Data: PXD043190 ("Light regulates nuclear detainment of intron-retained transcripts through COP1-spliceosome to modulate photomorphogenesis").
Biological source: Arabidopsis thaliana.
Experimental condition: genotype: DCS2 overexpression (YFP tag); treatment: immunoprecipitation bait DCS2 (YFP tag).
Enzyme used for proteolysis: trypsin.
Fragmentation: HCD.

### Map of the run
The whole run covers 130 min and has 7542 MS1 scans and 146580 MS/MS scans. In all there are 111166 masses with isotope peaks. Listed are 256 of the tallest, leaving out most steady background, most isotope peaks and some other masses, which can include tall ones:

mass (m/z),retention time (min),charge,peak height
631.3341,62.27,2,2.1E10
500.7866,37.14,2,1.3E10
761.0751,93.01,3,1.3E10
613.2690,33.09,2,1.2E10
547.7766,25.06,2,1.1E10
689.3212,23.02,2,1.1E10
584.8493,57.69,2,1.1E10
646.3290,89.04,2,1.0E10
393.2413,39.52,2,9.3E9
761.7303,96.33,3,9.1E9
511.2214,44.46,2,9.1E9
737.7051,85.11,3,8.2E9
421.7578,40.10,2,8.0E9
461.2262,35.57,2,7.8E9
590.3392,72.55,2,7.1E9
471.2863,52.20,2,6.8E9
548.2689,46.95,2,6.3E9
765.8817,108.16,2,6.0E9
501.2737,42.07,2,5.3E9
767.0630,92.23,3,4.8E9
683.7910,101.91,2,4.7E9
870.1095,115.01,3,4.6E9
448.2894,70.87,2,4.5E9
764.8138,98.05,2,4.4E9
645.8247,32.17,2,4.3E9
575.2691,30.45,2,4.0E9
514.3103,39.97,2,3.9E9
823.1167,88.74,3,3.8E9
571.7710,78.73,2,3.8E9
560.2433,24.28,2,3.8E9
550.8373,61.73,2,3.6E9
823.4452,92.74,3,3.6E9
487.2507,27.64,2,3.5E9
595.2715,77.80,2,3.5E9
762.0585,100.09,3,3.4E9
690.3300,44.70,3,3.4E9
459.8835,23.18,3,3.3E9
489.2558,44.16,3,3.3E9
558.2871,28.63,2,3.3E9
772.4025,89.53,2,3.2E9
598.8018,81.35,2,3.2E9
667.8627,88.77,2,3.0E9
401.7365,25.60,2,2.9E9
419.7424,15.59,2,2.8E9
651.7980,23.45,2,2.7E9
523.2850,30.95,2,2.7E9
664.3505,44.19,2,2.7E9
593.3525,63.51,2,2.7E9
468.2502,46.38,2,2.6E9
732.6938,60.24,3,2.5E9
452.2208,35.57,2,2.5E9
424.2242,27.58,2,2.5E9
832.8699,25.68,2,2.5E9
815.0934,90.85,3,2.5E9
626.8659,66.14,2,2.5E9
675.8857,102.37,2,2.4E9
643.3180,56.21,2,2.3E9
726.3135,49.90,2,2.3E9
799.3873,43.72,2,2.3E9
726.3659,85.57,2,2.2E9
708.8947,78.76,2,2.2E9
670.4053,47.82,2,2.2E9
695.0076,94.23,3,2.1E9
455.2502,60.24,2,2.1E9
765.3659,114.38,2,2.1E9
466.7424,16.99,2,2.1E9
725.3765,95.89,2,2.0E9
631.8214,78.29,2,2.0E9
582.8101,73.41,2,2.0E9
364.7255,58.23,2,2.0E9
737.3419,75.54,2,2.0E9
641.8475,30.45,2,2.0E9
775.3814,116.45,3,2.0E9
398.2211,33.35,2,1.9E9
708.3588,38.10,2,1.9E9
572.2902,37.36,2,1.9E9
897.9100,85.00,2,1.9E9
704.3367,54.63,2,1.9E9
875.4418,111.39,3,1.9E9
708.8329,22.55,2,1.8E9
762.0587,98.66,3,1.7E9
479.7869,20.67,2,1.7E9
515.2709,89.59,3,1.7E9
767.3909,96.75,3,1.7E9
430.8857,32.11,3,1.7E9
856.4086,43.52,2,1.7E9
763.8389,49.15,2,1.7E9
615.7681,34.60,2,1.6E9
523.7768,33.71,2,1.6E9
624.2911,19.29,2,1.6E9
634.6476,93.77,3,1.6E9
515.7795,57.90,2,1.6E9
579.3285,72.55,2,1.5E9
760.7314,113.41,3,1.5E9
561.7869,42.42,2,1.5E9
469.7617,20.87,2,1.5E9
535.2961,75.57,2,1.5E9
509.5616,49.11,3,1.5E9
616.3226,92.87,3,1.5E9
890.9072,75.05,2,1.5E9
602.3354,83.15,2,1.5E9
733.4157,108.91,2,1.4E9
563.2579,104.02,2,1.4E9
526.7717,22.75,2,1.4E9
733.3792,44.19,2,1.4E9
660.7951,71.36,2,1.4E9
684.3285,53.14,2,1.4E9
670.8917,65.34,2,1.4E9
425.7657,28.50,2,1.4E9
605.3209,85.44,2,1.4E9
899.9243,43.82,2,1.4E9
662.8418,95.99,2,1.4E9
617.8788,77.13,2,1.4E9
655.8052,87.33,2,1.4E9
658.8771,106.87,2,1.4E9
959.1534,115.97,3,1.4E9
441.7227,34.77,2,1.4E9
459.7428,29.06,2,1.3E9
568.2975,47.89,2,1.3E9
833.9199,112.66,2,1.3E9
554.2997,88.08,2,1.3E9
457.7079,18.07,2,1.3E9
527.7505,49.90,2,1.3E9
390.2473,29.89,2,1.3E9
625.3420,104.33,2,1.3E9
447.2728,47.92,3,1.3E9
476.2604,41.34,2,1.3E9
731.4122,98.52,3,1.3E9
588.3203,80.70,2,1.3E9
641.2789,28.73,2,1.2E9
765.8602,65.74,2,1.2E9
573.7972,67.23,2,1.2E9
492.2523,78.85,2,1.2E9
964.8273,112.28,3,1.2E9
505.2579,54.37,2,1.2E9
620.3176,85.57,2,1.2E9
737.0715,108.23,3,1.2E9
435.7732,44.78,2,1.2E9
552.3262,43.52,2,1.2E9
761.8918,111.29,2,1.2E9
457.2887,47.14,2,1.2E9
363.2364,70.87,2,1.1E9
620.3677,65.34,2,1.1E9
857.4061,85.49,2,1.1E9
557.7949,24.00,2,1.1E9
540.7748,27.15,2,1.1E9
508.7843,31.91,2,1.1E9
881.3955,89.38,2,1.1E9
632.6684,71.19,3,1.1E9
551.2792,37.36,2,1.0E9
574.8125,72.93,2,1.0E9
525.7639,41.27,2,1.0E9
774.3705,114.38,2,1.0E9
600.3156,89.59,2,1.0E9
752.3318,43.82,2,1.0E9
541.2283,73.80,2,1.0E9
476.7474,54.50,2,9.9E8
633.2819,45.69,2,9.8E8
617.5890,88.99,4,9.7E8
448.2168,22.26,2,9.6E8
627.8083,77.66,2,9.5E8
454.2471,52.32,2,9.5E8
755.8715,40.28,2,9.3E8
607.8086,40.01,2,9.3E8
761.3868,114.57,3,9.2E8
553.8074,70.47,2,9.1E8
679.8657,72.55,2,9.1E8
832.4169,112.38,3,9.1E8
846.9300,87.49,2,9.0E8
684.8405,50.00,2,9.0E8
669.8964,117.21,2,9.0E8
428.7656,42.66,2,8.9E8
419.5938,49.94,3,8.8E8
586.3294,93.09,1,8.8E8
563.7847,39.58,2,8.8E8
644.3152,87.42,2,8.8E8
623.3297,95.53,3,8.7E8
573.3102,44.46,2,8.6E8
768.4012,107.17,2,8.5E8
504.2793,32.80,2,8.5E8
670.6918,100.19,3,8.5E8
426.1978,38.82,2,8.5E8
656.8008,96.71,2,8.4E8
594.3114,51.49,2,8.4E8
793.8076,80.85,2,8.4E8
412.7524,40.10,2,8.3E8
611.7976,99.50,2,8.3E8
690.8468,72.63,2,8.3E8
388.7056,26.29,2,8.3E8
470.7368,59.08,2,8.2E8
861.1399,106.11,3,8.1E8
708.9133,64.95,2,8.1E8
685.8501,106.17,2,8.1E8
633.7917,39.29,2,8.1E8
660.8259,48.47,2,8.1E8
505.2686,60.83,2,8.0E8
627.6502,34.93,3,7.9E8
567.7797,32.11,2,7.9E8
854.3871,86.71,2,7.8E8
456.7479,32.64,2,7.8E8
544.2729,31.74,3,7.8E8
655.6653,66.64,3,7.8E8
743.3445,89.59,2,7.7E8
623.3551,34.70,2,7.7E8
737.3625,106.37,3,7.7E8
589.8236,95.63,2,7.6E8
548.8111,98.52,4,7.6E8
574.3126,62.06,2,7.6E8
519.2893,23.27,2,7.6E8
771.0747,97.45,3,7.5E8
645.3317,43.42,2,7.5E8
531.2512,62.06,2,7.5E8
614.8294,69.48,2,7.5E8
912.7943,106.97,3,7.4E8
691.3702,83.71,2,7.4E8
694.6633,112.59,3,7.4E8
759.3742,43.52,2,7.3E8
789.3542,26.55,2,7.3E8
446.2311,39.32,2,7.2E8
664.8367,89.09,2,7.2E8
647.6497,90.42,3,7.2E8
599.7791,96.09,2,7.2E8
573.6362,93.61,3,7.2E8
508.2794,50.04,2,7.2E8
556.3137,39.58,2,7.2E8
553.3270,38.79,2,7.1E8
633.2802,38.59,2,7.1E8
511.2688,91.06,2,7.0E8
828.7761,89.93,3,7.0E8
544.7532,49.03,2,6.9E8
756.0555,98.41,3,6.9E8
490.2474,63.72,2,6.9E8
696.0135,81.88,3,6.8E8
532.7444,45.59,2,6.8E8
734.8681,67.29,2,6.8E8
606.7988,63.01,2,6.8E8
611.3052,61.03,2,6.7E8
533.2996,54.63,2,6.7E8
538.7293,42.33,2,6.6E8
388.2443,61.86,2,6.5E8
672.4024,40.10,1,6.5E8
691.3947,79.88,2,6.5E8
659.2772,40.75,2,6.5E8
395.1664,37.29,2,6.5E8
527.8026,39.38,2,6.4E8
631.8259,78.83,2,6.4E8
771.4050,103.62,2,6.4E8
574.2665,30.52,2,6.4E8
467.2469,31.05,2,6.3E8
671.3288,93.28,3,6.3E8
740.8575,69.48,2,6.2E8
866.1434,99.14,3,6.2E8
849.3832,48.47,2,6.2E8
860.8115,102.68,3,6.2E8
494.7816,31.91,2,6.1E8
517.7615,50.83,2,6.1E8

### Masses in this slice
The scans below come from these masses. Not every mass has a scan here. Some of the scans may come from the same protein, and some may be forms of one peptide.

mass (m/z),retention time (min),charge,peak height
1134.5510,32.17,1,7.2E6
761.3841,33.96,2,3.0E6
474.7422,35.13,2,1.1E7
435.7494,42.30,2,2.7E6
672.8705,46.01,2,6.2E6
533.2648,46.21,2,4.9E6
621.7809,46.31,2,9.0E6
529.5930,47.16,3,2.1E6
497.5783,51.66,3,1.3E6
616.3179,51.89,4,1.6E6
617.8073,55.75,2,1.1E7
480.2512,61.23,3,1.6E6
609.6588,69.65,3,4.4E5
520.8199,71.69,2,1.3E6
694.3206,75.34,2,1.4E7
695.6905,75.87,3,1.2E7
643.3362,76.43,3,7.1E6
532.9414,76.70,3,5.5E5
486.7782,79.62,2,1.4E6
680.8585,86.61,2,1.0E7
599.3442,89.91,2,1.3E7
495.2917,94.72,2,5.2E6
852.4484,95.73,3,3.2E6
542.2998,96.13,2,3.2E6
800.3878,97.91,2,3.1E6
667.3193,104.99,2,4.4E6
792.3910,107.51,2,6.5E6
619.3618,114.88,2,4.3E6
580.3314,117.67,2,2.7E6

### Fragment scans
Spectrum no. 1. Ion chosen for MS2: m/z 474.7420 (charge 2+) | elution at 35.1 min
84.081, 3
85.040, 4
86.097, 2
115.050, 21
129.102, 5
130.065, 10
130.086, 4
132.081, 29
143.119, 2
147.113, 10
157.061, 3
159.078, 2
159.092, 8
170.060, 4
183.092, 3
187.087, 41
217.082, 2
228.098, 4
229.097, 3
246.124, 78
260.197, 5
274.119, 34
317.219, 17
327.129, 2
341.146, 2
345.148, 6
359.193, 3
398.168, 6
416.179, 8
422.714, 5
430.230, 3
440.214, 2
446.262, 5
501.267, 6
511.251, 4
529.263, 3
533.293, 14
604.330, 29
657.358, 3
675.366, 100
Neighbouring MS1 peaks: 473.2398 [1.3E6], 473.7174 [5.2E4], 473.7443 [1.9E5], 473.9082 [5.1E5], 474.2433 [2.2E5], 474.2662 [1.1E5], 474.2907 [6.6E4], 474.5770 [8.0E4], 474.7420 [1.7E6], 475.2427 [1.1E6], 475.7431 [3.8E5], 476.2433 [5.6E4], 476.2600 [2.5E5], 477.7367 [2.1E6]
Fragment assignments: y1 147.113; y2 260.197; y3 317.219; y4 446.262; y5 533.293; y6 604.330; y7 675.366; b2 274.119; y1-H2O 129.102; y1-NH3 130.086; y7-H2O 657.358; y8-NH3 2+ 422.714; a2 246.124; internal AS 159.078; internal SE 217.082; immonium K-NH3 84.081; immonium L/I 86.097; immonium W 159.092
Top candidate: SWAASEGIK
Match probability: 0.99
Competing matches: nothing close

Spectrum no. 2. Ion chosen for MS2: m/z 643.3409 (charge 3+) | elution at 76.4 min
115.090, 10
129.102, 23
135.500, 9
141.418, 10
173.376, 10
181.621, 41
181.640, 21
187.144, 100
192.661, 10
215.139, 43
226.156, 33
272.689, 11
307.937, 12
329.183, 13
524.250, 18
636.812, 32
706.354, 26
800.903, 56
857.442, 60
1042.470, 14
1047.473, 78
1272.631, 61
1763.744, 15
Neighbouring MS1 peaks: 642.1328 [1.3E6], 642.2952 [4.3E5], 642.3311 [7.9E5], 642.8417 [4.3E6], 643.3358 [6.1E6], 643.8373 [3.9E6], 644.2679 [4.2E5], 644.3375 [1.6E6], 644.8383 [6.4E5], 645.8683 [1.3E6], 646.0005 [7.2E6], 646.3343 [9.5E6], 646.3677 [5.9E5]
Fragment assignments: y6 706.354; y9 1047.473; y9 2+ 524.250; y11 1272.631; y11 2+ 636.812; y15 2+ 800.903; y16 2+ 857.442; b2 215.139; a2 187.144; internal PK 226.156; internal IGGT 329.183
Top candidate: TIIGGTIPKPEDAPESFR
Match probability: 0.90
Competing matches: nothing close

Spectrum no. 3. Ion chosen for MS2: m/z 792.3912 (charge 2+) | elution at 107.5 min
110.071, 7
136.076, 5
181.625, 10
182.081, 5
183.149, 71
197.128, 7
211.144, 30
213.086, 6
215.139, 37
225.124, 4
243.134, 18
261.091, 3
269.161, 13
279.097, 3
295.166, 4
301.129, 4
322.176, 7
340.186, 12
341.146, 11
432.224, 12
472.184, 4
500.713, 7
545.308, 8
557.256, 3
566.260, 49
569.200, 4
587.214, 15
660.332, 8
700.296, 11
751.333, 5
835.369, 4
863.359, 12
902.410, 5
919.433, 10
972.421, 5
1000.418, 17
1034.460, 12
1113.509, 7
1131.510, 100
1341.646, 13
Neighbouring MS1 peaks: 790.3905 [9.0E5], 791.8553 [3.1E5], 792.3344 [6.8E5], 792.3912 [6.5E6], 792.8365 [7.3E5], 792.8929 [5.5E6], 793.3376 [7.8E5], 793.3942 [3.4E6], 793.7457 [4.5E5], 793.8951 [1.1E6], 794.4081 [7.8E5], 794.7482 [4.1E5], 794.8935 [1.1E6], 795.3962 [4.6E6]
Fragment assignments: y2 269.161; y3 432.224; y4 545.308; y5 660.332; y7 919.433; y8 1034.460; y9 1131.510; y9 2+ 566.260; y11 1341.646; b2 243.134; b3 340.186; y7-NH3 902.410; y9-H2O 1113.509; y9-H2O 2+ 557.256; b2-H2O 225.124; b3-H2O 322.176; a2 215.139; internal IP-CO 183.149; internal IP 211.144; internal PD 213.086; internal YH 301.129; internal PDQ 341.146; internal PDQM 472.184; internal PDQMD 587.214; internal PDQMDI 700.296; immonium H 110.071; immonium Y 136.076
Top candidate: EIPIPDQMDIYHL
Match probability: 0.99
Competing matches: nothing close

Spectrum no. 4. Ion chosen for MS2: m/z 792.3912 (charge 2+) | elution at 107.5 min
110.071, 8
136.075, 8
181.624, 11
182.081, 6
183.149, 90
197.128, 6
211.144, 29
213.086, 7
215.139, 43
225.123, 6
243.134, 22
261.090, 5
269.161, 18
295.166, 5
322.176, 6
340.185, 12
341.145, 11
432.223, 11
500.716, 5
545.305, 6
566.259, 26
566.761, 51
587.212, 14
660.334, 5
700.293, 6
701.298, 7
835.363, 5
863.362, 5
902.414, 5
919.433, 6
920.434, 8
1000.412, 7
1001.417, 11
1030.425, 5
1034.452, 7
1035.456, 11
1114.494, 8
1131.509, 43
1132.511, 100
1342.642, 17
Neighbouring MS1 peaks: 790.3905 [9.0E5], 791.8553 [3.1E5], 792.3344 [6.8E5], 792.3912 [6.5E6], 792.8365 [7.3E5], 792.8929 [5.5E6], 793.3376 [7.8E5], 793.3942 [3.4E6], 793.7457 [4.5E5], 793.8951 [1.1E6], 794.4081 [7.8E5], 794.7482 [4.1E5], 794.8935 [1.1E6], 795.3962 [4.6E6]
The same precursor as scan 3 and at about the same time. Shared peaks include that scan's y2, y3, y4, y5, y7, y8, y9 and y9 2+.
Fragment assignments: y2 269.161; y3 432.223; y4 545.305; y5 660.334; y7 919.433; y8 1034.452; y9 1131.509; y9 2+ 566.259; b2 243.134; b3 340.185; y9-NH3 1114.494; b2-H2O 225.123; b3-H2O 322.176; a2 215.139; internal PDQ 341.145; internal PDQMD 587.212; internal PDQMDI 700.293; immonium H 110.071; immonium Y 136.075
Top candidate: EIPIPDQMDIYHL
Match probability: 0.99
Competing matches: nothing close

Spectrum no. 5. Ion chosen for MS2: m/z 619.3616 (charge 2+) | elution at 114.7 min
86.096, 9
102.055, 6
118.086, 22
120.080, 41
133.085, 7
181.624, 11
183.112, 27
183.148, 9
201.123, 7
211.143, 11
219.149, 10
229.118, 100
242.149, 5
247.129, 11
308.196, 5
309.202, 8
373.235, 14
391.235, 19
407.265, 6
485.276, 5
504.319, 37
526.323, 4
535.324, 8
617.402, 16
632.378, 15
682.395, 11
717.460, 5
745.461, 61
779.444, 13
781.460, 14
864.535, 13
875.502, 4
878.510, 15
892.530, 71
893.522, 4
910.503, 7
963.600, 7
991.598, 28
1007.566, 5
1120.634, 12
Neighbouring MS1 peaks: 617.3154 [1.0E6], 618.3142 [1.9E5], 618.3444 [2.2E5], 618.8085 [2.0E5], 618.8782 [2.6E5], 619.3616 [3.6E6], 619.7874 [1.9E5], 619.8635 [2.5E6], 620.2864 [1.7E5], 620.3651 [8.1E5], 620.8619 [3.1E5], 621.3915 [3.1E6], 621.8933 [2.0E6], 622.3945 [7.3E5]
Fragment assignments: y1 118.086; y2 247.129; b2 211.143; b3 308.196; b5 504.319; b6 617.402; b7 745.461; b8 892.530; b9 991.598; b10 1120.634; y2-H2O 229.118; b8-NH3 875.502; a2 183.148; a8 864.535; a9 963.600; internal LQ 242.149; internal PPPV 391.235; internal PPVL 407.265; internal PPVLQ 535.324; internal PPPVLQ 632.378; internal PPVLQF 682.395; immonium L/I 86.096; immonium E 102.055; immonium F 120.080
Top candidate: LPPPVLQFVEV
Match probability: 0.95
Competing matches: nothing close

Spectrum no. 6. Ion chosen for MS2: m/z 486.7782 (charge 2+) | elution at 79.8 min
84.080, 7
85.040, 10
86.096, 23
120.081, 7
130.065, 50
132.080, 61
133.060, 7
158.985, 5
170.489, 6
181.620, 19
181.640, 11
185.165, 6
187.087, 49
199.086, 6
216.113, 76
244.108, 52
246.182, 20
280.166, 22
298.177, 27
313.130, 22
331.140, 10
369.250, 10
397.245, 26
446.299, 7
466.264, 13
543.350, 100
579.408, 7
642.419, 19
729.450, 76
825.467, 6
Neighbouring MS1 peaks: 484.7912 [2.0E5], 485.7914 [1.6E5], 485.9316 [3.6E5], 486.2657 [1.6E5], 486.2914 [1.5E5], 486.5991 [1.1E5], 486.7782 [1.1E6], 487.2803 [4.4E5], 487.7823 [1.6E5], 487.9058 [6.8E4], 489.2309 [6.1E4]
Fragment assignments: y2 246.182; y4 446.299; y5 543.350; y6 642.419; y7 729.450; b2 244.108; b3 331.140; b3-H2O 313.130; a2 216.113; internal PSL-H2O 280.166; internal PSL 298.177; internal VPSL 397.245; immonium K-NH3 84.080; immonium L/I 86.096
Top candidate: GWSVPSLVK
Match probability: 0.99
Competing matches: nothing close

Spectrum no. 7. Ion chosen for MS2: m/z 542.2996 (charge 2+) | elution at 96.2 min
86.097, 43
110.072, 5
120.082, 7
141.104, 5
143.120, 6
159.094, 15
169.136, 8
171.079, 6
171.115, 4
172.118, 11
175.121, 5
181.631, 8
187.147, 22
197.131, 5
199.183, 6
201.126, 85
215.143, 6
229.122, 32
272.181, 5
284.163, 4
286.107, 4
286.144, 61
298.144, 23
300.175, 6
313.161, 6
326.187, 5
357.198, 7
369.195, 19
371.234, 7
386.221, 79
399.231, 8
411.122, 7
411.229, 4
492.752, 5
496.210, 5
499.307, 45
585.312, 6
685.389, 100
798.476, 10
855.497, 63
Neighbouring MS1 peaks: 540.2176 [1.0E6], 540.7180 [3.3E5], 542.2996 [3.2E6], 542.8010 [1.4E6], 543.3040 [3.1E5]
Fragment assignments: y1 175.121; y4 386.221; y5 499.307; y6 685.389; y7 798.476; y8 855.497; b2 229.122; b3 286.144; b4 399.231; b5 585.312; y4-NH3 369.195; a2 201.126; a4 371.234; internal IG-CO 143.120; internal IG 171.115; internal LW-CO 272.181; internal LW 300.175; internal GLW 357.198; immonium L/I 86.097; immonium W 159.094
Top candidate: DIGLWLPGGR
Match probability: 0.99
Competing matches: nothing close

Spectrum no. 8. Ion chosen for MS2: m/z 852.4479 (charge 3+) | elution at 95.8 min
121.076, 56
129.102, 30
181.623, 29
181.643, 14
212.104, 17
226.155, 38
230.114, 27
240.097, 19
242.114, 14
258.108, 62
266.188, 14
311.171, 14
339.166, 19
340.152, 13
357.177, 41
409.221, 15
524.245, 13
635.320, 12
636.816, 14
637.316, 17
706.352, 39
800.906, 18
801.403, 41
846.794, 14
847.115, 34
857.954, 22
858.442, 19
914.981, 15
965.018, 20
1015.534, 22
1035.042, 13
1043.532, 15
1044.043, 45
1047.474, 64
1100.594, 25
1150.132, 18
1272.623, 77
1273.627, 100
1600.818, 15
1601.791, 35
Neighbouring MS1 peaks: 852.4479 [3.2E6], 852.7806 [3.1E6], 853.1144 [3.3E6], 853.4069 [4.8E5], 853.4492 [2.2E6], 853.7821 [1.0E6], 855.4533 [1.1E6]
Compared with scan 2, this peptide measures about 627.32 Da heavier. Shared peaks include that scan's y6, y9, y9 2+, y11, y11 2+ and y15 2+.
Fragment assignments: y3 409.221; y5 635.320; y6 706.352; y9 1047.474; y9 2+ 524.245; y11 1272.623; y11 2+ 636.816; y15 1600.818; y15 2+ 800.906; y20 2+ 1043.532; b2 258.108; b3 357.177; y20-NH3 2+ 1035.042; b2-H2O 240.097; b3-H2O 339.166; b3-NH3 340.152; a2 230.114; internal PK 226.155; y11 2+ iso1 637.316; y11 iso1 1273.627
Top candidate: QEVLGTTIIGGTIPKPEDAPESFR
Match probability: 0.90
Competing matches: nothing close

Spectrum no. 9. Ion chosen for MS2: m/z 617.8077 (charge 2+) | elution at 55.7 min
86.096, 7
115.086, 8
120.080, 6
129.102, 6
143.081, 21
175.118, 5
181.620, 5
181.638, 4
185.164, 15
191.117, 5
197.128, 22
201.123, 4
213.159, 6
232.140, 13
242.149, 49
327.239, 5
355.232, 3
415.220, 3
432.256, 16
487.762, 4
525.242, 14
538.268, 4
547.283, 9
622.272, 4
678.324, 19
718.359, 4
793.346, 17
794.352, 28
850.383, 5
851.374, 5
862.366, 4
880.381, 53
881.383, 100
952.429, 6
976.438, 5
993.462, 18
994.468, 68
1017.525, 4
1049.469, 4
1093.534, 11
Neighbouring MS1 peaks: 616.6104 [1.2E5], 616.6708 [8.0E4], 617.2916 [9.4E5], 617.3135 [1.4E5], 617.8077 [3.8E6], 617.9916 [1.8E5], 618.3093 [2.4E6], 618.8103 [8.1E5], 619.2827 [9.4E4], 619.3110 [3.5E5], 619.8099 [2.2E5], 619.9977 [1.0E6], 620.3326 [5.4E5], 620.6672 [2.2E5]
Fragment assignments: y1 175.118; y2 232.140; y4 432.256; y5 547.283; y6 678.324; y7 793.346; y8 880.381; y9 993.462; b2 143.081; b3 242.149; b4 355.232; y8-H2O 862.366; y9-NH3 976.438; a2 115.086; a4 327.239; internal VL-CO 185.164; internal LS 201.123; internal VL 213.159; internal VLSD 415.220; immonium L/I 86.096
Top candidate: AAVLSDMDTVGR
Match probability: 0.99
Competing matches: nothing close

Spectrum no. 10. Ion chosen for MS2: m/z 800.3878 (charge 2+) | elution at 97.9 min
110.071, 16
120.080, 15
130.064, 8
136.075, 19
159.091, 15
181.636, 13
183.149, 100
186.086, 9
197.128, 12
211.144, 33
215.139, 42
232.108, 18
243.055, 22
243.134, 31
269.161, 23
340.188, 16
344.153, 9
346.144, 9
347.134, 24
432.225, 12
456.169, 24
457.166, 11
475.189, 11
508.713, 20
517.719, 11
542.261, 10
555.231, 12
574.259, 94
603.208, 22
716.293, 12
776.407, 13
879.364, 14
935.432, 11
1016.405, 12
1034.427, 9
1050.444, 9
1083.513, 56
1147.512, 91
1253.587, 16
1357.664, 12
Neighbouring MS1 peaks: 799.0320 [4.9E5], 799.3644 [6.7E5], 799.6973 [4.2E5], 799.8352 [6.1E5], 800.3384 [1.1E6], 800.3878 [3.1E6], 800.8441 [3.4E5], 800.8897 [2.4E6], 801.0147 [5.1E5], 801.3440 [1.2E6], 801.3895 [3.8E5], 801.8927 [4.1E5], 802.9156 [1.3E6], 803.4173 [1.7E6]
Relative to scan 3, the neutral mass is about 15.99 Da heavier. Recurring here: that scan's b2, b3, y2 and y3. Moved by the same mass, divided by the ion's charge: that scan's y7 to 935.432, y9 to 1147.512, y9 2+ to 574.259.
Fragment assignments: y2 269.161; y3 432.225; y7 935.432; y9 1147.512; y9 2+ 574.259; b2 243.134; b3 340.188; y9-CH4SO 1083.513; y9-CH4SO 2+ 542.261; a2 215.139; internal IP-CO 183.149; internal IP 211.144; internal PDQM(+15.99)D 603.208; internal PDQM(+15.99)DI 716.293; immonium H 110.071; immonium Y 136.075
Top candidate: EIPIPDQM(+15.99)DIYHL
Match probability: 0.99
Competing matches: nothing close

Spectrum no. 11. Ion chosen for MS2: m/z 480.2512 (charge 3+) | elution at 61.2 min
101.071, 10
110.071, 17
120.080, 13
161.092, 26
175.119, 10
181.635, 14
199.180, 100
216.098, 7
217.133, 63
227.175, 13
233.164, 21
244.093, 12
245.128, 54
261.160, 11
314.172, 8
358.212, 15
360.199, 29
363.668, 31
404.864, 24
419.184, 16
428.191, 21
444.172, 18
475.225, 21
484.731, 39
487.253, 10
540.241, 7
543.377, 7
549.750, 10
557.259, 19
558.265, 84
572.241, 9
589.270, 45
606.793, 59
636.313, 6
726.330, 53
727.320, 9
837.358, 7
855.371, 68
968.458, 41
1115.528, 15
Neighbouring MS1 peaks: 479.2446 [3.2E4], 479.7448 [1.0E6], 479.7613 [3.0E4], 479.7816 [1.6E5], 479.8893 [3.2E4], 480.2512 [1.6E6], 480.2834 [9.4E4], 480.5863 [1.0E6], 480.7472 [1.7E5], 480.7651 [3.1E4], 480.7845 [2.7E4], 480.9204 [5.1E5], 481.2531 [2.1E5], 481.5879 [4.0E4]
Fragment assignments: y1 175.119; y3 360.199; y4 475.225; y5 589.270; y6 726.330; y6 2+ 363.668; y7 855.371; y7 2+ 428.191; y8 968.458; y8 2+ 484.731; y9 1115.528; y9 2+ 558.265; y10 2+ 606.793; y10 3+ 404.864; b2 227.175; y5-NH3 572.241; y7-H2O 837.358; y7-H2O 2+ 419.184; y9-NH3 2+ 549.750; a2 199.180; internal PF-CO 217.133; internal FI-CO 233.164; internal PF 245.128; internal FI 261.160; internal IPF 358.212; internal PFIE 487.253; immonium H 110.071; immonium F 120.080
Top candidate: LIPFIEHNDANR
Match probability: 0.99
Competing matches: nothing close

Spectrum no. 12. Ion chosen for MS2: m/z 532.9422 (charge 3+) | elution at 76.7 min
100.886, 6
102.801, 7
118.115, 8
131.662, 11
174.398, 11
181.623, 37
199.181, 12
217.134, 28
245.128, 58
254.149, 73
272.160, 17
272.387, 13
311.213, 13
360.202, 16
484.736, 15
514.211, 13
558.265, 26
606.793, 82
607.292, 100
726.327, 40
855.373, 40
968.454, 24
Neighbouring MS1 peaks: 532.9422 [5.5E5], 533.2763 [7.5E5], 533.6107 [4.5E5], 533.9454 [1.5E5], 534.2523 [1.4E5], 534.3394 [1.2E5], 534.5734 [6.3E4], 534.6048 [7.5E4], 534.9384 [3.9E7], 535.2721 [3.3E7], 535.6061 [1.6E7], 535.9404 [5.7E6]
Compared with scan 11, this peptide measures about 158.07 Da heavier. The peaks in common include scan 11's y3, y6, y7, y8, y8 2+, y9 2+ and y10 2+.
Fragment assignments: y3 360.202; y6 726.327; y7 855.373; y8 968.454; y8 2+ 484.736; y9 2+ 558.265; y10 2+ 606.793; b3 272.160; b3-H2O 254.149; internal PF-CO 217.134; internal PF 245.128; y10 2+ iso1 607.292
Top candidate: ASLIPFIEHNDANR
Match probability: 0.99
Competing matches: nothing close

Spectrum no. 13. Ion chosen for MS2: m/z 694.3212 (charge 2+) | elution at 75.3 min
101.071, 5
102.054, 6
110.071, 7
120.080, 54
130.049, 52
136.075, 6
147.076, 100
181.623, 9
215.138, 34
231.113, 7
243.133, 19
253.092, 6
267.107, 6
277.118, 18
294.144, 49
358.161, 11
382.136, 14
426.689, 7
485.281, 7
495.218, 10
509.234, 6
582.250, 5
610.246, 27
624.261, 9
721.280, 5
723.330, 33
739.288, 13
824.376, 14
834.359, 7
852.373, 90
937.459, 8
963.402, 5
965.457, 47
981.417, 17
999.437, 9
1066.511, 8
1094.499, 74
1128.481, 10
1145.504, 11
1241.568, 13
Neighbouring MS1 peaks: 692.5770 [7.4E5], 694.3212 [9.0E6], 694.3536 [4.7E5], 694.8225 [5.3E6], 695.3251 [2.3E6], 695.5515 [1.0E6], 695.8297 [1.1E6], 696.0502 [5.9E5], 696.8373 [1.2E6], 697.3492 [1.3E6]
Fragment assignments: y1 147.076; y2 294.144; y9 1145.504; b2 243.133; b3 358.161; b6 723.330; b7 852.373; b7 2+ 426.689; b8 965.457; b9 1094.499; b10 1241.568; y1-NH3 130.049; y2-NH3 277.118; y9-NH3 1128.481; b7-H2O 834.359; a2 215.138; a7 824.376; a8 937.459; a9 1066.511; internal DH 253.092; internal HE 267.107; internal DHE 382.136; internal IDHE 495.218; internal HEIE 509.234; immonium Q 101.071; immonium E 102.054; immonium H 110.071; immonium F 120.080
Top candidate: IEDIDHEIEFQ
Match probability: 0.99
Competing matches: nothing close

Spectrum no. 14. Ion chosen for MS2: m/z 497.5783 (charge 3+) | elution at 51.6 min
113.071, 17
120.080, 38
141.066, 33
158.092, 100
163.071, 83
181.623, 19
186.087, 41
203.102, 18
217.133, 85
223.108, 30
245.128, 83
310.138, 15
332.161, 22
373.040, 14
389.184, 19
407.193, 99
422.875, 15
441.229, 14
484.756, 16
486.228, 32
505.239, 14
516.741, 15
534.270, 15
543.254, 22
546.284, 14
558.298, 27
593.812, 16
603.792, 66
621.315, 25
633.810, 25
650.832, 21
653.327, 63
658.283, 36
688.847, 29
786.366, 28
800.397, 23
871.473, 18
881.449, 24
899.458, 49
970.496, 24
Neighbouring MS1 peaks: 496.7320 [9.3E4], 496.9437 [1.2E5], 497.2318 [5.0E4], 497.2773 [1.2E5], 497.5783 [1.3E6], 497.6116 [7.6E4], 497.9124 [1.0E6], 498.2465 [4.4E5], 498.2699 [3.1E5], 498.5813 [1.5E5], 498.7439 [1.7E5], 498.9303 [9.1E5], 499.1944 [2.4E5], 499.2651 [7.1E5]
Fragment assignments: y2 163.071; y3 310.138; y4 407.193; y10 2+ 546.284; y11 2+ 603.792; y12 2+ 653.327; y13 2+ 688.847; b2 186.087; b9 2+ 486.228; y4-H2O 389.184; a2 158.092; internal PF-CO 217.133; internal PF 245.128; internal PFS 332.161; immonium F 120.080
Top candidate: NAVDRGDDKLPFSG
Match probability: 0.99
Competing matches: nothing close

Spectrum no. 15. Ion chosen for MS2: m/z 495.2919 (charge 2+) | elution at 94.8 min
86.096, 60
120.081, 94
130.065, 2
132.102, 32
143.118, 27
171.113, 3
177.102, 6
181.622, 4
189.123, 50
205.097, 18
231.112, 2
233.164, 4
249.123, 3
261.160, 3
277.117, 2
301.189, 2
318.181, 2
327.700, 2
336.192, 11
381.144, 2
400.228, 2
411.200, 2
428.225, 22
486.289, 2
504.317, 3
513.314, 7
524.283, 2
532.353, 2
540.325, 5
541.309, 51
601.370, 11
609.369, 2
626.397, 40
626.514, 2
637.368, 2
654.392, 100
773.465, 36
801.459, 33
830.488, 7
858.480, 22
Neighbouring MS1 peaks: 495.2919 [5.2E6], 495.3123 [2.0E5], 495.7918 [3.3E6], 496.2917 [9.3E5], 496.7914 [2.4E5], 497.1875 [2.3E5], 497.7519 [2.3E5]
Fragment assignments: y1 132.102; y2 189.123; y3 336.192; b4 428.225; b5 541.309; b6 654.392; b6 2+ 327.700; b7 801.459; b8 858.480; y2-H2O 171.113; y3-H2O 318.181; b4-NH3 411.200; b5-NH3 524.283; b6-NH3 637.368; a4 400.228; a5 513.314; a6 626.397; a7 773.465; a8 830.488; precursor-H2O 2+ 486.289; internal FG-CO 177.102; internal FG 205.097; internal LF-CO 233.164; internal LF 261.160; immonium L/I 86.096; immonium F 120.081
Top candidate: RAAEILFGL
Match probability: 0.99
Competing matches: nothing close

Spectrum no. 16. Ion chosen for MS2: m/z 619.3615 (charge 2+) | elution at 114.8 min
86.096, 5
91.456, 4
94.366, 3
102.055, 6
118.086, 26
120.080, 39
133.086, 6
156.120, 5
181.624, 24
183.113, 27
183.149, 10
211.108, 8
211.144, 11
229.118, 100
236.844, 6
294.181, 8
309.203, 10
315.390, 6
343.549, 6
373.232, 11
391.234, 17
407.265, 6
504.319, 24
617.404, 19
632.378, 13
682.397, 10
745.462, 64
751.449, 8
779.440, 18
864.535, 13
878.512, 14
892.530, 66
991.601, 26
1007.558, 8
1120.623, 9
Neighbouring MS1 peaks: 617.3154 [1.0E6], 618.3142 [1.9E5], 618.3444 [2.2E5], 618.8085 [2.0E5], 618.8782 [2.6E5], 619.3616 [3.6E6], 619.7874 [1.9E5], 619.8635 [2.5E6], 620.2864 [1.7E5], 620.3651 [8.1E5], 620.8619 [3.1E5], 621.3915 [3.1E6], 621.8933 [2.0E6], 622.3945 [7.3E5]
Same precursor as scan 5 and at about the same time. The peaks in common include scan 5's b2, b5, b6, b7, b8, b9 and y1.
Fragment assignments: y1 118.086; b2 211.144; b5 504.319; b6 617.404; b7 745.462; b8 892.530; b9 991.601; y2-H2O 229.118; a2 183.149; a8 864.535; internal PPV 294.181; internal PPPV 391.234; internal PPVL 407.265; internal PPPVLQ 632.378; internal PPVLQF 682.397; immonium L/I 86.096; immonium E 102.055; immonium F 120.080
Top candidate: LPPPVLQFVEV
Match probability: 0.98
Competing matches: nothing close

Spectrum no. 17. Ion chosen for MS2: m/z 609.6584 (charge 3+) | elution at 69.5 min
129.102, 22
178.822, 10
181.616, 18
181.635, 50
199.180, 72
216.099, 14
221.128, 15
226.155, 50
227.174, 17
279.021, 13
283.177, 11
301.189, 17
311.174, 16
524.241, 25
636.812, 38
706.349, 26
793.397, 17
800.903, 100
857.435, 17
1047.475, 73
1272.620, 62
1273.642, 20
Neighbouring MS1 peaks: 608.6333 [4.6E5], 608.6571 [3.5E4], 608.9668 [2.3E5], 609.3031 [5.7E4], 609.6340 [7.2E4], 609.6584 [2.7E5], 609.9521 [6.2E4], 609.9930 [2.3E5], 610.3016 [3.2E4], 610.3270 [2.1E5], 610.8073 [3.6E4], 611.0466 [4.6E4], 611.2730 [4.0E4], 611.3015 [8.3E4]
Relative to scan 2, this peptide measures about 101.05 Da lighter. Recurring here: that scan's y6, y9, y9 2+, y11, y11 2+, y15 2+ and y16 2+.
Fragment assignments: y6 706.349; y9 1047.475; y9 2+ 524.241; y11 1272.620; y11 2+ 636.812; y15 2+ 800.903; y16 2+ 857.435; b2 227.174; a2 199.180; internal GGT 216.099; internal PK 226.155
Top candidate: IIGGTIPKPEDAPESFR
Match probability: 0.90
Competing matches: nothing close

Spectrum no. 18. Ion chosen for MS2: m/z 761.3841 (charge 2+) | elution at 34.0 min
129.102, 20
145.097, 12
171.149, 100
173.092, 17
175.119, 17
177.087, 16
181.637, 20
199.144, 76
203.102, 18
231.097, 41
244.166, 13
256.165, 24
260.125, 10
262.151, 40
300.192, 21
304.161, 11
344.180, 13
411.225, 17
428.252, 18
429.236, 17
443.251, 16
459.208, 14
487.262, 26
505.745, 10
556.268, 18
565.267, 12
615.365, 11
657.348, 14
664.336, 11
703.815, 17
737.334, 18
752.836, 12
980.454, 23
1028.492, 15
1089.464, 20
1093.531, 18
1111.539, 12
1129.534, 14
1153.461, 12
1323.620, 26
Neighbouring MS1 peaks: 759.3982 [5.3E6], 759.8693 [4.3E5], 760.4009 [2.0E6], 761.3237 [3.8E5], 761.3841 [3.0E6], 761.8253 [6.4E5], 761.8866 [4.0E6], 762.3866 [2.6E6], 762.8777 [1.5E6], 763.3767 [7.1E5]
Fragment assignments: y2 177.087; y8 737.334; y10 980.454; y11 1093.531; y13 1323.620; b2 199.144; b3 300.192; b4 429.236; b6 657.348; y3-H2O 260.125; b4-H2O 411.225; b13-H2O 2+ 664.336; a2 171.149; internal TA-CO 145.097; internal TA 173.092; internal TT 203.102; internal TE 231.097; internal TEL 344.180; internal VTEL 443.251; internal TELD 459.208
Top candidate: VVTELDKPSSSTTAS
Match probability: 0.99
Competing matches: nothing close

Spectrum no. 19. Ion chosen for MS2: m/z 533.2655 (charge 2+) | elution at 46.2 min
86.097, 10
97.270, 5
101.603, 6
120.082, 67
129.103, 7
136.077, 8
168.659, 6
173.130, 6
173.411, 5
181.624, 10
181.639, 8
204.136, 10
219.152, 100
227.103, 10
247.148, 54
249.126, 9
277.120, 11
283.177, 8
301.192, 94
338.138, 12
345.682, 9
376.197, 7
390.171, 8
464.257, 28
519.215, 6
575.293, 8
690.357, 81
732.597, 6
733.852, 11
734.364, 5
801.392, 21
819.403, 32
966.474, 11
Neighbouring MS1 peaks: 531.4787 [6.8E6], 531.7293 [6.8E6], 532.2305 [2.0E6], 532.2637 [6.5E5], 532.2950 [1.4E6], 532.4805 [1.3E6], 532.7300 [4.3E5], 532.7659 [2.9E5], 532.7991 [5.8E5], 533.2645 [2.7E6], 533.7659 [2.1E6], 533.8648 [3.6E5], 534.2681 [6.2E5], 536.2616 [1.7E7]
Fragment assignments: y2 204.136; y3 301.192; y4 464.257; y6 690.357; y6 2+ 345.682; y7 819.403; y8 966.474; b2 247.148; b3 376.197; y1-H2O 129.103; y5-H2O 575.293; y7-H2O 801.392; a2 219.152; internal FE-CO 249.126; internal FE 277.120; internal PEY 390.171; internal EPEY 519.215; immonium F 120.082; immonium Y 136.077
Top candidate: VFEPEYPGK
Match probability: 0.99
Competing matches: nothing close

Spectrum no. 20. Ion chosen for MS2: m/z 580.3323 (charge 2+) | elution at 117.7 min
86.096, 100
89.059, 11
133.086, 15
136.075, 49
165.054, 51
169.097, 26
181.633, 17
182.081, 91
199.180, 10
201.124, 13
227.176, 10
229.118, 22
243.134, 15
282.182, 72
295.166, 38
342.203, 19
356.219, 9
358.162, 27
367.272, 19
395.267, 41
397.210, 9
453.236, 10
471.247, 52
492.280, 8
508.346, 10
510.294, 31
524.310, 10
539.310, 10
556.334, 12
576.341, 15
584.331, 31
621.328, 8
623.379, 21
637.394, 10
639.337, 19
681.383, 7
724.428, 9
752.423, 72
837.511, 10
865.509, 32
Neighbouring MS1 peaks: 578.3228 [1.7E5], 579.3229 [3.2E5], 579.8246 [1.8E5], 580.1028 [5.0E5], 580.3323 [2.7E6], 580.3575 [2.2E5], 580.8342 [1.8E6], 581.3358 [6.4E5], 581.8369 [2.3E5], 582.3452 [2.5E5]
Fragment assignments: y1 182.081; y2 295.166; y5 576.341; b2 229.118; b3 342.203; b4 471.247; b5 584.331; b6 681.383; b7 752.423; b8 865.509; b4-H2O 453.236; a2 201.124; a5 556.334; a7 724.428; a8 837.511; internal PA 169.097; internal LL-CO 199.180; internal LL 227.176; internal LE 243.134; internal LPA 282.182; internal LEL 356.219; internal DLE 358.162; internal LPAL 395.267; immonium L/I 86.096; immonium Y 136.075
Top candidate: LDLELPALLY
Match probability: 0.99
Competing matches: nothing close

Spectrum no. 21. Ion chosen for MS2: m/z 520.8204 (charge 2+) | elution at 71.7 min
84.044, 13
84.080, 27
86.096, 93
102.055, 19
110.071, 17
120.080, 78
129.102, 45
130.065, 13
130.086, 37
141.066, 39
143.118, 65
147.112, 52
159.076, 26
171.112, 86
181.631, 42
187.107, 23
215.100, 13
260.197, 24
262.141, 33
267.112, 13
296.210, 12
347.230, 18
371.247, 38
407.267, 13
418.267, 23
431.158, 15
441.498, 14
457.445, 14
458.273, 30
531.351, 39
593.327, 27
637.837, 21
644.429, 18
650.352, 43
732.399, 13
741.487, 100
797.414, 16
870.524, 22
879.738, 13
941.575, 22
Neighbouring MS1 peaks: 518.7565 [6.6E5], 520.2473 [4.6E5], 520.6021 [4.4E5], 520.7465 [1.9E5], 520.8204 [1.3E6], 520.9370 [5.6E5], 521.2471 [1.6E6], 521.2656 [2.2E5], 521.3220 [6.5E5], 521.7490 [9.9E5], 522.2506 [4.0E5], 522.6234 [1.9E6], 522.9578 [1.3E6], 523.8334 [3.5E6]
Fragment assignments: y1 147.112; y2 260.197; y3 347.230; y4 418.267; y5 531.351; y6 644.429; y7 741.487; y7 2+ 371.247; y8 870.524; y9 941.575; b2 171.112; y1-H2O 129.102; y1-NH3 130.086; a2 143.118; internal AS-H2O 141.066; internal AS 159.076; immonium E-H2O 84.044; immonium K-NH3 84.080; immonium L/I 86.096; immonium E 102.055
Top candidate: VAEPILASLK
Match probability: 0.99
Competing matches: nothing close

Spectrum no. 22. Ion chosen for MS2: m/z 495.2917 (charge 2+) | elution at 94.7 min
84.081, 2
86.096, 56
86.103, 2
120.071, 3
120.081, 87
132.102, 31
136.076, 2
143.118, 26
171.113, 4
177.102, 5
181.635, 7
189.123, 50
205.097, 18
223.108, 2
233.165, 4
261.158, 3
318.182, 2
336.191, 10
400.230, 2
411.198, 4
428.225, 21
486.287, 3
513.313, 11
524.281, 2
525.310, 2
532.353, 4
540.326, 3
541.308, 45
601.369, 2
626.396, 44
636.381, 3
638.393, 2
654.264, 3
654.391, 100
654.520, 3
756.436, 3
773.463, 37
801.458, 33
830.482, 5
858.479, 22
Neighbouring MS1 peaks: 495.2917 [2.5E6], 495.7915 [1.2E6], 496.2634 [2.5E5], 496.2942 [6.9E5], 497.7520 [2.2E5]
The same precursor as scan 15 and at about the same time. Shared peaks include that scan's b4, b5, b6, b7, b8, y1, y2 and y3.
Fragment assignments: y1 132.102; y2 189.123; y3 336.191; b4 428.225; b5 541.308; b6 654.391; b7 801.458; b8 858.479; y2-H2O 171.113; y3-H2O 318.182; b4-NH3 411.198; b5-NH3 524.281; b6-H2O 636.381; a4 400.230; a5 513.313; a6 626.396; a7 773.463; a8 830.482; precursor-H2O 2+ 486.287; internal FG-CO 177.102; internal FG 205.097; internal LF-CO 233.165; internal LF 261.158; immonium L/I 86.096; immonium F 120.081
Top candidate: RAAEILFGL
Match probability: 0.99
Competing matches: nothing close

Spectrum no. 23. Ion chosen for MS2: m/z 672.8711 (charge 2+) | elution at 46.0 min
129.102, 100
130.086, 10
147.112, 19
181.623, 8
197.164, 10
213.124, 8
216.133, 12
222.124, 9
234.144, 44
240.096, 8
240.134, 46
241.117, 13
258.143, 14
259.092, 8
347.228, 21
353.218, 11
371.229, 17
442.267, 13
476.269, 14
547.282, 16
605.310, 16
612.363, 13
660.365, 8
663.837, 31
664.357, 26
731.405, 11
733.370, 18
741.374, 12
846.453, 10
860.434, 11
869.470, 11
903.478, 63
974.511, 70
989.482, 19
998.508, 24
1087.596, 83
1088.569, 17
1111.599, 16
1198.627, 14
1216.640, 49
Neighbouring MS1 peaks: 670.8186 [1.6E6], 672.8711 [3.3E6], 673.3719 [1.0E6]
Fragment assignments: y1 147.112; y2 234.144; y3 347.228; y4 476.269; y5 605.310; y6 733.370; y7 846.453; y8 903.478; y9 974.511; y10 1087.596; y11 1216.640; b2 258.143; b3 371.229; b4 442.267; b8 869.470; b9 998.508; b10 1111.599; b11 1198.627; y1-H2O 129.102; y1-NH3 130.086; y2-H2O 216.133; b2-H2O 240.134; b2-NH3 241.117; b3-H2O 353.218; precursor-NH3 2+ 664.357; internal EE 259.092
Top candidate: KELAGLQEELSK
Match probability: 0.99
Competing matches: nothing close

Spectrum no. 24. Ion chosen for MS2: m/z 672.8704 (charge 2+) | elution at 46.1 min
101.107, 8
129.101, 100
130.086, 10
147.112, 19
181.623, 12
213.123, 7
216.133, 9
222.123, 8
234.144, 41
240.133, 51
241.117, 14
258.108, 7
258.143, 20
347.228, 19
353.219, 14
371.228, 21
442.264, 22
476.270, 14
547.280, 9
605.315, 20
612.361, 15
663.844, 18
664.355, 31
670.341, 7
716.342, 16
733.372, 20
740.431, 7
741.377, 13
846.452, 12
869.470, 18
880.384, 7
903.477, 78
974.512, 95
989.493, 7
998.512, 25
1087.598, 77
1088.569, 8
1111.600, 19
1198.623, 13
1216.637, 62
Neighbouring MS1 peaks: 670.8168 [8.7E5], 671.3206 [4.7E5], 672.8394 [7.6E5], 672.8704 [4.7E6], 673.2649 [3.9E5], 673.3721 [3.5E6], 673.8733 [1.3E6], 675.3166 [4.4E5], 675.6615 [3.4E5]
Same precursor as scan 23 and at about the same time. Shared peaks include that scan's y4, y5, y6, y7, y8, y9, y10 and y11.
Fragment assignments: y1 147.112; y2 234.144; y3 347.228; y4 476.270; y5 605.315; y6 733.372; y7 846.452; y8 903.477; y9 974.512; y10 1087.598; y11 1216.637; b2 258.143; b3 371.228; b4 442.264; b7 740.431; b8 869.470; b9 998.512; b10 1111.600; b11 1198.623; y1-H2O 129.101; y1-NH3 130.086; y2-H2O 216.133; y6-NH3 716.342; b2-H2O 240.133; b2-NH3 241.117; b3-H2O 353.219; a1 101.107; precursor-NH3 2+ 664.355; internal QE 258.108
Top candidate: KELAGLQEELSK
Match probability: 0.99
Competing matches: nothing close

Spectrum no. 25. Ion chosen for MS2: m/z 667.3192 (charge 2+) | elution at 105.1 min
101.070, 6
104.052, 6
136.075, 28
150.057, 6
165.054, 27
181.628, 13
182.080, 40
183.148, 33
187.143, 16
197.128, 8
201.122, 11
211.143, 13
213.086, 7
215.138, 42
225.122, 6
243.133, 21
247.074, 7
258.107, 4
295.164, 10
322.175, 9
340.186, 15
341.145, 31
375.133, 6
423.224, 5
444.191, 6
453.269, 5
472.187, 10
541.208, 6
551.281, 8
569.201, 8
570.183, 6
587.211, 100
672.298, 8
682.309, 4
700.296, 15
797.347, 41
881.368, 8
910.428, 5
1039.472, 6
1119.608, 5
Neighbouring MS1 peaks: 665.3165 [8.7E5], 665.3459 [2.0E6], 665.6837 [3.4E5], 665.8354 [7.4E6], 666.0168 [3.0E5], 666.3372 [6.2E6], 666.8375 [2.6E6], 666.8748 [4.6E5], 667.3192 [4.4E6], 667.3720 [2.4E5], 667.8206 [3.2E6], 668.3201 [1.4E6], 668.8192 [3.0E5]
Relative to scan 3, this peptide measures about 250.14 Da lighter. The peaks in common include that scan's b2 and b3. Shifted by that mass: scan 3's y3 to 182.080 (y1 here), y4 to 295.164 (y2 here), y9 to 881.368 (y7 here).
Fragment assignments: y1 182.080; y2 295.164; y7 881.368; b2 243.133; b3 340.186; b4 453.269; b9 1039.472; b2-H2O 225.122; b3-H2O 322.175; a2 215.138; internal PDQ 341.145; internal DQM 375.133; internal PIPD 423.224; internal PDQM 472.187; internal PIPDQ 551.281; internal PDQMD 587.211; internal PDQMDI 700.296; immonium Q 101.070; immonium M 104.052; immonium Y 136.075
Top candidate: EIPIPDQMDIY
Match probability: 0.99
Competing matches: nothing close

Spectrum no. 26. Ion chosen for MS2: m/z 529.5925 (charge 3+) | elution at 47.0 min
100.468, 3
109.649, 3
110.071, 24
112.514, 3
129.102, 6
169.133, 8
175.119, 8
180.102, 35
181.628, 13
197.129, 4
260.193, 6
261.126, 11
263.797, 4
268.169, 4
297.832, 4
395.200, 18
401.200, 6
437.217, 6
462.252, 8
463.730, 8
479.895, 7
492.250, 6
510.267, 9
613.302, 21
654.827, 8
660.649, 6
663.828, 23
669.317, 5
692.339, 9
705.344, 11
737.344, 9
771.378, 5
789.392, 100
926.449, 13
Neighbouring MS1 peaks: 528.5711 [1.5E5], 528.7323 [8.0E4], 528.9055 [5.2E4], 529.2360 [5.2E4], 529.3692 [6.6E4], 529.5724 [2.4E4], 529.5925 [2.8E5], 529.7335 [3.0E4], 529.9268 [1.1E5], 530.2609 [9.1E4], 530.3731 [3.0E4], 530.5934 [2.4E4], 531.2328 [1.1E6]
Fragment assignments: y1 175.119; y4 462.252; y6 692.339; y7 789.392; y7 2+ 395.200; y8 926.449; y8 2+ 463.730; y11 2+ 613.302; y12 2+ 663.828; y13 2+ 737.344; b2 261.126; y7-H2O 771.378; y12-H2O 2+ 654.827; y13-CH4SO 2+ 705.344; b2-CH4SO 197.129; internal TGEL 401.200; internal GELH 437.217; immonium H 110.071
Top candidate: LM(+15.99)TGELHPTEGMVR
Match probability: 0.99
Competing matches: nothing close

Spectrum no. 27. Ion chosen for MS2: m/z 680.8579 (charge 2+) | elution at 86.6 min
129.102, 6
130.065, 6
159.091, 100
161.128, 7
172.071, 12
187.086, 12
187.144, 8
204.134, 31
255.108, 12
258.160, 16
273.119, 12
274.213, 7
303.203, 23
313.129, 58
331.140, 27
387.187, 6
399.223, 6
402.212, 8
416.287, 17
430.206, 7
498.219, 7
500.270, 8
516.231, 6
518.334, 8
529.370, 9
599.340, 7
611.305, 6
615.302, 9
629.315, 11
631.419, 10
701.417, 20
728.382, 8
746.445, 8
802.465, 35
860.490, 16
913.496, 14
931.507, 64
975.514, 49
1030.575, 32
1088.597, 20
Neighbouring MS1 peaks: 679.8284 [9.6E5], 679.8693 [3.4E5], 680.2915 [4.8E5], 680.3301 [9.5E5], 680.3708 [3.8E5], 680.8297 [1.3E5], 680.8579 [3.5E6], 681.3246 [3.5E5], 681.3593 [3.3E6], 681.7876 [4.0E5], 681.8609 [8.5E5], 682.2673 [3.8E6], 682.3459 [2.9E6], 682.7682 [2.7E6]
Fragment assignments: y2 204.134; y3 303.203; y4 416.287; y5 529.370; y7 701.417; y8 802.465; y9 931.507; y10 1030.575; b3 331.140; b4 430.206; y1-H2O 129.102; y9-H2O 913.496; b3-H2O 313.129; a4 402.212; internal VETG 387.187; internal GDIL 399.223; immonium W 159.091
Top candidate: GSWVETGDILVGK
Match probability: 0.99
Competing matches: nothing close

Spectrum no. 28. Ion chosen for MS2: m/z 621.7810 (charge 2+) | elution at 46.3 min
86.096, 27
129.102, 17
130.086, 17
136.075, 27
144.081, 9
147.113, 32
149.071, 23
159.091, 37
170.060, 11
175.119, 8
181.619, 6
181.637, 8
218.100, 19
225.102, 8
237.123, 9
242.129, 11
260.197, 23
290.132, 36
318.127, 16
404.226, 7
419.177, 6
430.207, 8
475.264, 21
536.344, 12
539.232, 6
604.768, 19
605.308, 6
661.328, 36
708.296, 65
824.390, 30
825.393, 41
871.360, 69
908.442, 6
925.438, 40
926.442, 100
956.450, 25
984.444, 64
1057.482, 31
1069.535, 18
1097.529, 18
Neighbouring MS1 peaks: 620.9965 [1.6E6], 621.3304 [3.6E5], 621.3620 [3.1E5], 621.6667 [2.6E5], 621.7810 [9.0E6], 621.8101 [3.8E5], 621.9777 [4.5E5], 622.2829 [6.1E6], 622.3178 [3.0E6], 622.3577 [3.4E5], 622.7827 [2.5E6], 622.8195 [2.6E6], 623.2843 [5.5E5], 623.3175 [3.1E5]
Fragment assignments: y1 175.119; y4 404.226; y5 475.264; y7 661.328; y8 824.390; y9 925.438; b2 318.127; b3 419.177; a2 290.132; immonium Y 136.075; immonium W 159.091
Top candidate: WMTYGEAGTAR
Match probability: 0.99
Competing matches: nothing close

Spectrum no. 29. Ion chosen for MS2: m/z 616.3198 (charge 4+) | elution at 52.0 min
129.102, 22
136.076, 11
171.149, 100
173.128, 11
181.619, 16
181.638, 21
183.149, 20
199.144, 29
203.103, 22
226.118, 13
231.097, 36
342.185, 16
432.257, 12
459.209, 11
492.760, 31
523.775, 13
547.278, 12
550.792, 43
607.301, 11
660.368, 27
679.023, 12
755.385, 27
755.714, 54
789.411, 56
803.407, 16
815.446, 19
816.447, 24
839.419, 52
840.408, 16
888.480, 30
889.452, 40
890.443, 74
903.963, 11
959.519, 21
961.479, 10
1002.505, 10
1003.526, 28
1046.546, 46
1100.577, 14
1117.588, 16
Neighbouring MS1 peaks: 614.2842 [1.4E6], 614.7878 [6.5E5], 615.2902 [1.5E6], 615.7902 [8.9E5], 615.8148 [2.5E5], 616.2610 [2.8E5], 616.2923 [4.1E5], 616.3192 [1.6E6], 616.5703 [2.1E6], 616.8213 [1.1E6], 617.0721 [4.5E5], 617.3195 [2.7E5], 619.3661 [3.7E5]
Fragment assignments: y3 432.257; y4 547.278; y5 660.368; y6 789.411; y7 888.480; y8 959.519; y9 1046.546; y9 2+ 523.775; y10 1117.588; y16 2+ 839.419; y21 3+ 755.385; b2 199.144; y1-H2O 129.102; a2 171.149; internal TT 203.103; internal TE 231.097; internal TELD 459.209; y21 3+ iso1 755.714
Top candidate: VVTELDKPSSSTTASAVELDREK
Match probability: 0.90
Competing matches: nothing close

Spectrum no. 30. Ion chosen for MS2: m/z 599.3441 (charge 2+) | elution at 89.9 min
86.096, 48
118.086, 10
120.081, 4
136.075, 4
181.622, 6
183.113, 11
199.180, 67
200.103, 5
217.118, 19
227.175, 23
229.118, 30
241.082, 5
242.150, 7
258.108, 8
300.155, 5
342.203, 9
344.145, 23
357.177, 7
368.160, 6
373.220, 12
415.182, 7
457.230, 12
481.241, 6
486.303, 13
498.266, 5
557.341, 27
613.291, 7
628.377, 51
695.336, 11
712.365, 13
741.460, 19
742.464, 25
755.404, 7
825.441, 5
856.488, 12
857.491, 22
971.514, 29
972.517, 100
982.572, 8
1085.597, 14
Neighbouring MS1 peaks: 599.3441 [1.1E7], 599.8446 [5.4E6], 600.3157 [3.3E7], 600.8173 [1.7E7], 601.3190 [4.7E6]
Fragment assignments: y2 217.118; y3 373.220; y4 486.303; y5 557.341; y6 628.377; y7 741.460; y8 856.488; y9 971.514; b2 227.175; b3 342.203; b4 457.230; a2 199.180; internal LD 229.118; internal DLA 300.155; internal LDD 344.145; internal DDLA 415.182; immonium L/I 86.096
Top candidate: LLDDLAALRPT
Match probability: 0.99
Competing matches: nothing close

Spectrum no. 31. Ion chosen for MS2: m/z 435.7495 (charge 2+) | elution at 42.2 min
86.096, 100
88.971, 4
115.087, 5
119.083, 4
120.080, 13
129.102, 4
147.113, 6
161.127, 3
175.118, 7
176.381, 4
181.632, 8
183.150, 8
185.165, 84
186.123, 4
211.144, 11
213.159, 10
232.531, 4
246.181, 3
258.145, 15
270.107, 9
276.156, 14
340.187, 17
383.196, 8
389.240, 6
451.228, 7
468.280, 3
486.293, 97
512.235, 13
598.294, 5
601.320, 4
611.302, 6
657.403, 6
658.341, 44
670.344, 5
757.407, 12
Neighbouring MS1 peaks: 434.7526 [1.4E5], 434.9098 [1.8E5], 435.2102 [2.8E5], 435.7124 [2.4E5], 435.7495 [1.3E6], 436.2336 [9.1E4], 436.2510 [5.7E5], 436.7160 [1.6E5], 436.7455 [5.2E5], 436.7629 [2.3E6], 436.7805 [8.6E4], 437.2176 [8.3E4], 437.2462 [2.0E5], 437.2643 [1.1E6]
Fragment assignments: y1 147.113; y2 276.156; y3 389.240; y4 486.293; y5 601.320; y6 658.341; y7 757.407; b2 213.159; y1-H2O 129.102; y2-H2O 258.145; y4-H2O 468.280; a2 185.165; internal PL-CO 183.150; internal PL 211.144; internal GDP 270.107; internal PLE 340.187; internal GDPL 383.196; immonium L/I 86.096
Top candidate: LVGDPLEK
Match probability: 0.99
Competing matches: nothing close

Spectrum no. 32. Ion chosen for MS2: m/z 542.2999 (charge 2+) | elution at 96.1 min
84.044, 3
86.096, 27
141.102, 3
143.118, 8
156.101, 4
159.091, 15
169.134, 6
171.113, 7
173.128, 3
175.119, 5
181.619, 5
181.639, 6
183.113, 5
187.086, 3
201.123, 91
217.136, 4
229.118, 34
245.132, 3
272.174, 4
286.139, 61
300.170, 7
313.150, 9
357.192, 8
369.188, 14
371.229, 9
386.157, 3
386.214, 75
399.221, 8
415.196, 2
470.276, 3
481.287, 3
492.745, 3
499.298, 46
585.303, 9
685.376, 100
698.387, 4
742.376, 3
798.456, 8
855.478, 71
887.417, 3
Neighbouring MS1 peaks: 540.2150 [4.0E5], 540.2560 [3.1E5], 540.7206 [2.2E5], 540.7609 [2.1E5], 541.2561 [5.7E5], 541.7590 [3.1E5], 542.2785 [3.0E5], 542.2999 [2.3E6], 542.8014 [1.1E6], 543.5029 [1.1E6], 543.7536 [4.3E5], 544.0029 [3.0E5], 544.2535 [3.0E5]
Same precursor as scan 7 and at about the same time. The peaks in common include scan 7's b3, b4, b5, y1, y4, y5, y6 and y8.
Fragment assignments: y1 175.119; y4 386.214; y5 499.298; y6 685.376; y7 798.456; y8 855.478; b2 229.118; b3 286.139; b4 399.221; b5 585.303; b6 698.387; y4-NH3 369.188; a2 201.123; a4 371.229; internal IG-CO 143.118; internal IG 171.113; internal LW-CO 272.174; internal LW 300.170; internal GLW 357.192; internal IGLW 470.276; immonium L/I 86.096; immonium W 159.091
Top candidate: DIGLWLPGGR
Match probability: 0.99
Competing matches: nothing close

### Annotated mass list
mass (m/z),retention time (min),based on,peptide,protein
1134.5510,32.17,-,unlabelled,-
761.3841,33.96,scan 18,VVTELDKPSSSTTAS,CAO
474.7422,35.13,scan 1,SWAASEGIK,LACS6
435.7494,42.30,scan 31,LVGDPLEK,PDR2
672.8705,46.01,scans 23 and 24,KELAGLQEELSK,CAO
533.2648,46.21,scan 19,VFEPEYPGK,rpoB
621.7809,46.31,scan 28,WMTYGEAGTAR,LACS6
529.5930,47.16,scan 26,LM(+15.99)TGELHPTEGMVR,ABCF1
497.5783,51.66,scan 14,NAVDRGDDKLPFSG,CAO
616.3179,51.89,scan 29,VVTELDKPSSSTTASAVELDREK,CAO
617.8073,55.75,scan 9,AAVLSDMDTVGR,LACS6
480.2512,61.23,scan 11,LIPFIEHNDANR,rpoB
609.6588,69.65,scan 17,IIGGTIPKPEDAPESFR,rpoB
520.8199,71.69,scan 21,VAEPILASLK,RANGAP2
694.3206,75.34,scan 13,IEDIDHEIEFQ,rpoB
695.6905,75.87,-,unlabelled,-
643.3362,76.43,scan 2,TIIGGTIPKPEDAPESFR,rpoB
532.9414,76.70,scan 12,ASLIPFIEHNDANR,rpoB
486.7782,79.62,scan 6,GWSVPSLVK,CAO
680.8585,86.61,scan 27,GSWVETGDILVGK,rpoB
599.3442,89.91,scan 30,LLDDLAALRPT,LACS6
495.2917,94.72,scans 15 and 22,RAAEILFGL,ABCF1
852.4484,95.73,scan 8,QEVLGTTIIGGTIPKPEDAPESFR,rpoB
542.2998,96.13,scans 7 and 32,DIGLWLPGGR,LACS6 (or a close relative)
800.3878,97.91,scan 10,EIPIPDQM(+15.99)DIYHL,ABCF1
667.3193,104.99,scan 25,EIPIPDQMDIY,ABCF1
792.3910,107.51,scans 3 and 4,EIPIPDQMDIYHL,ABCF1
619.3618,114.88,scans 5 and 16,LPPPVLQFVEV,ABCF1
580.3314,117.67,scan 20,LDLELPALLY,ABCF1

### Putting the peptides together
- Scans 1, 7, 9, 28, 30 and 32: 5 peptides of Long chain acyl-CoA synthetase 6, peroxisomal (LACS6, Q8LPS1). These scans cover residues 118-128, 340-350, 533-542, 603-611 and 626-637 of its 701 residues. 1 of the peptides could also come from a close relative.
- Scans 2, 8, 11, 12, 13, 17, 19 and 27: 8 peptides of DNA-directed RNA polymerase subunit beta (rpoB, P50546). These scans cover residues 41-51, 530-543, 731-743, 918-926 and 1019-1042 of its 1072 residues.
- Scans 3, 4, 5, 10, 15, 16, 20, 22, 25 and 26: 6 peptides of ABC transporter F family member 1 (ABCF1, Q9FJH6). These scans cover residues 118-130, 191-199, 375-385, 425-438 and 456-465 of its 595 residues.
- Scans 6, 14, 18, 23, 24 and 29: 5 peptides of Chlorophyllide a oxygenase, chloroplastic (CAO, Q9MBA1). These scans cover residues 128-139, 174-196, 379-387 and 523-536 of its 536 residues.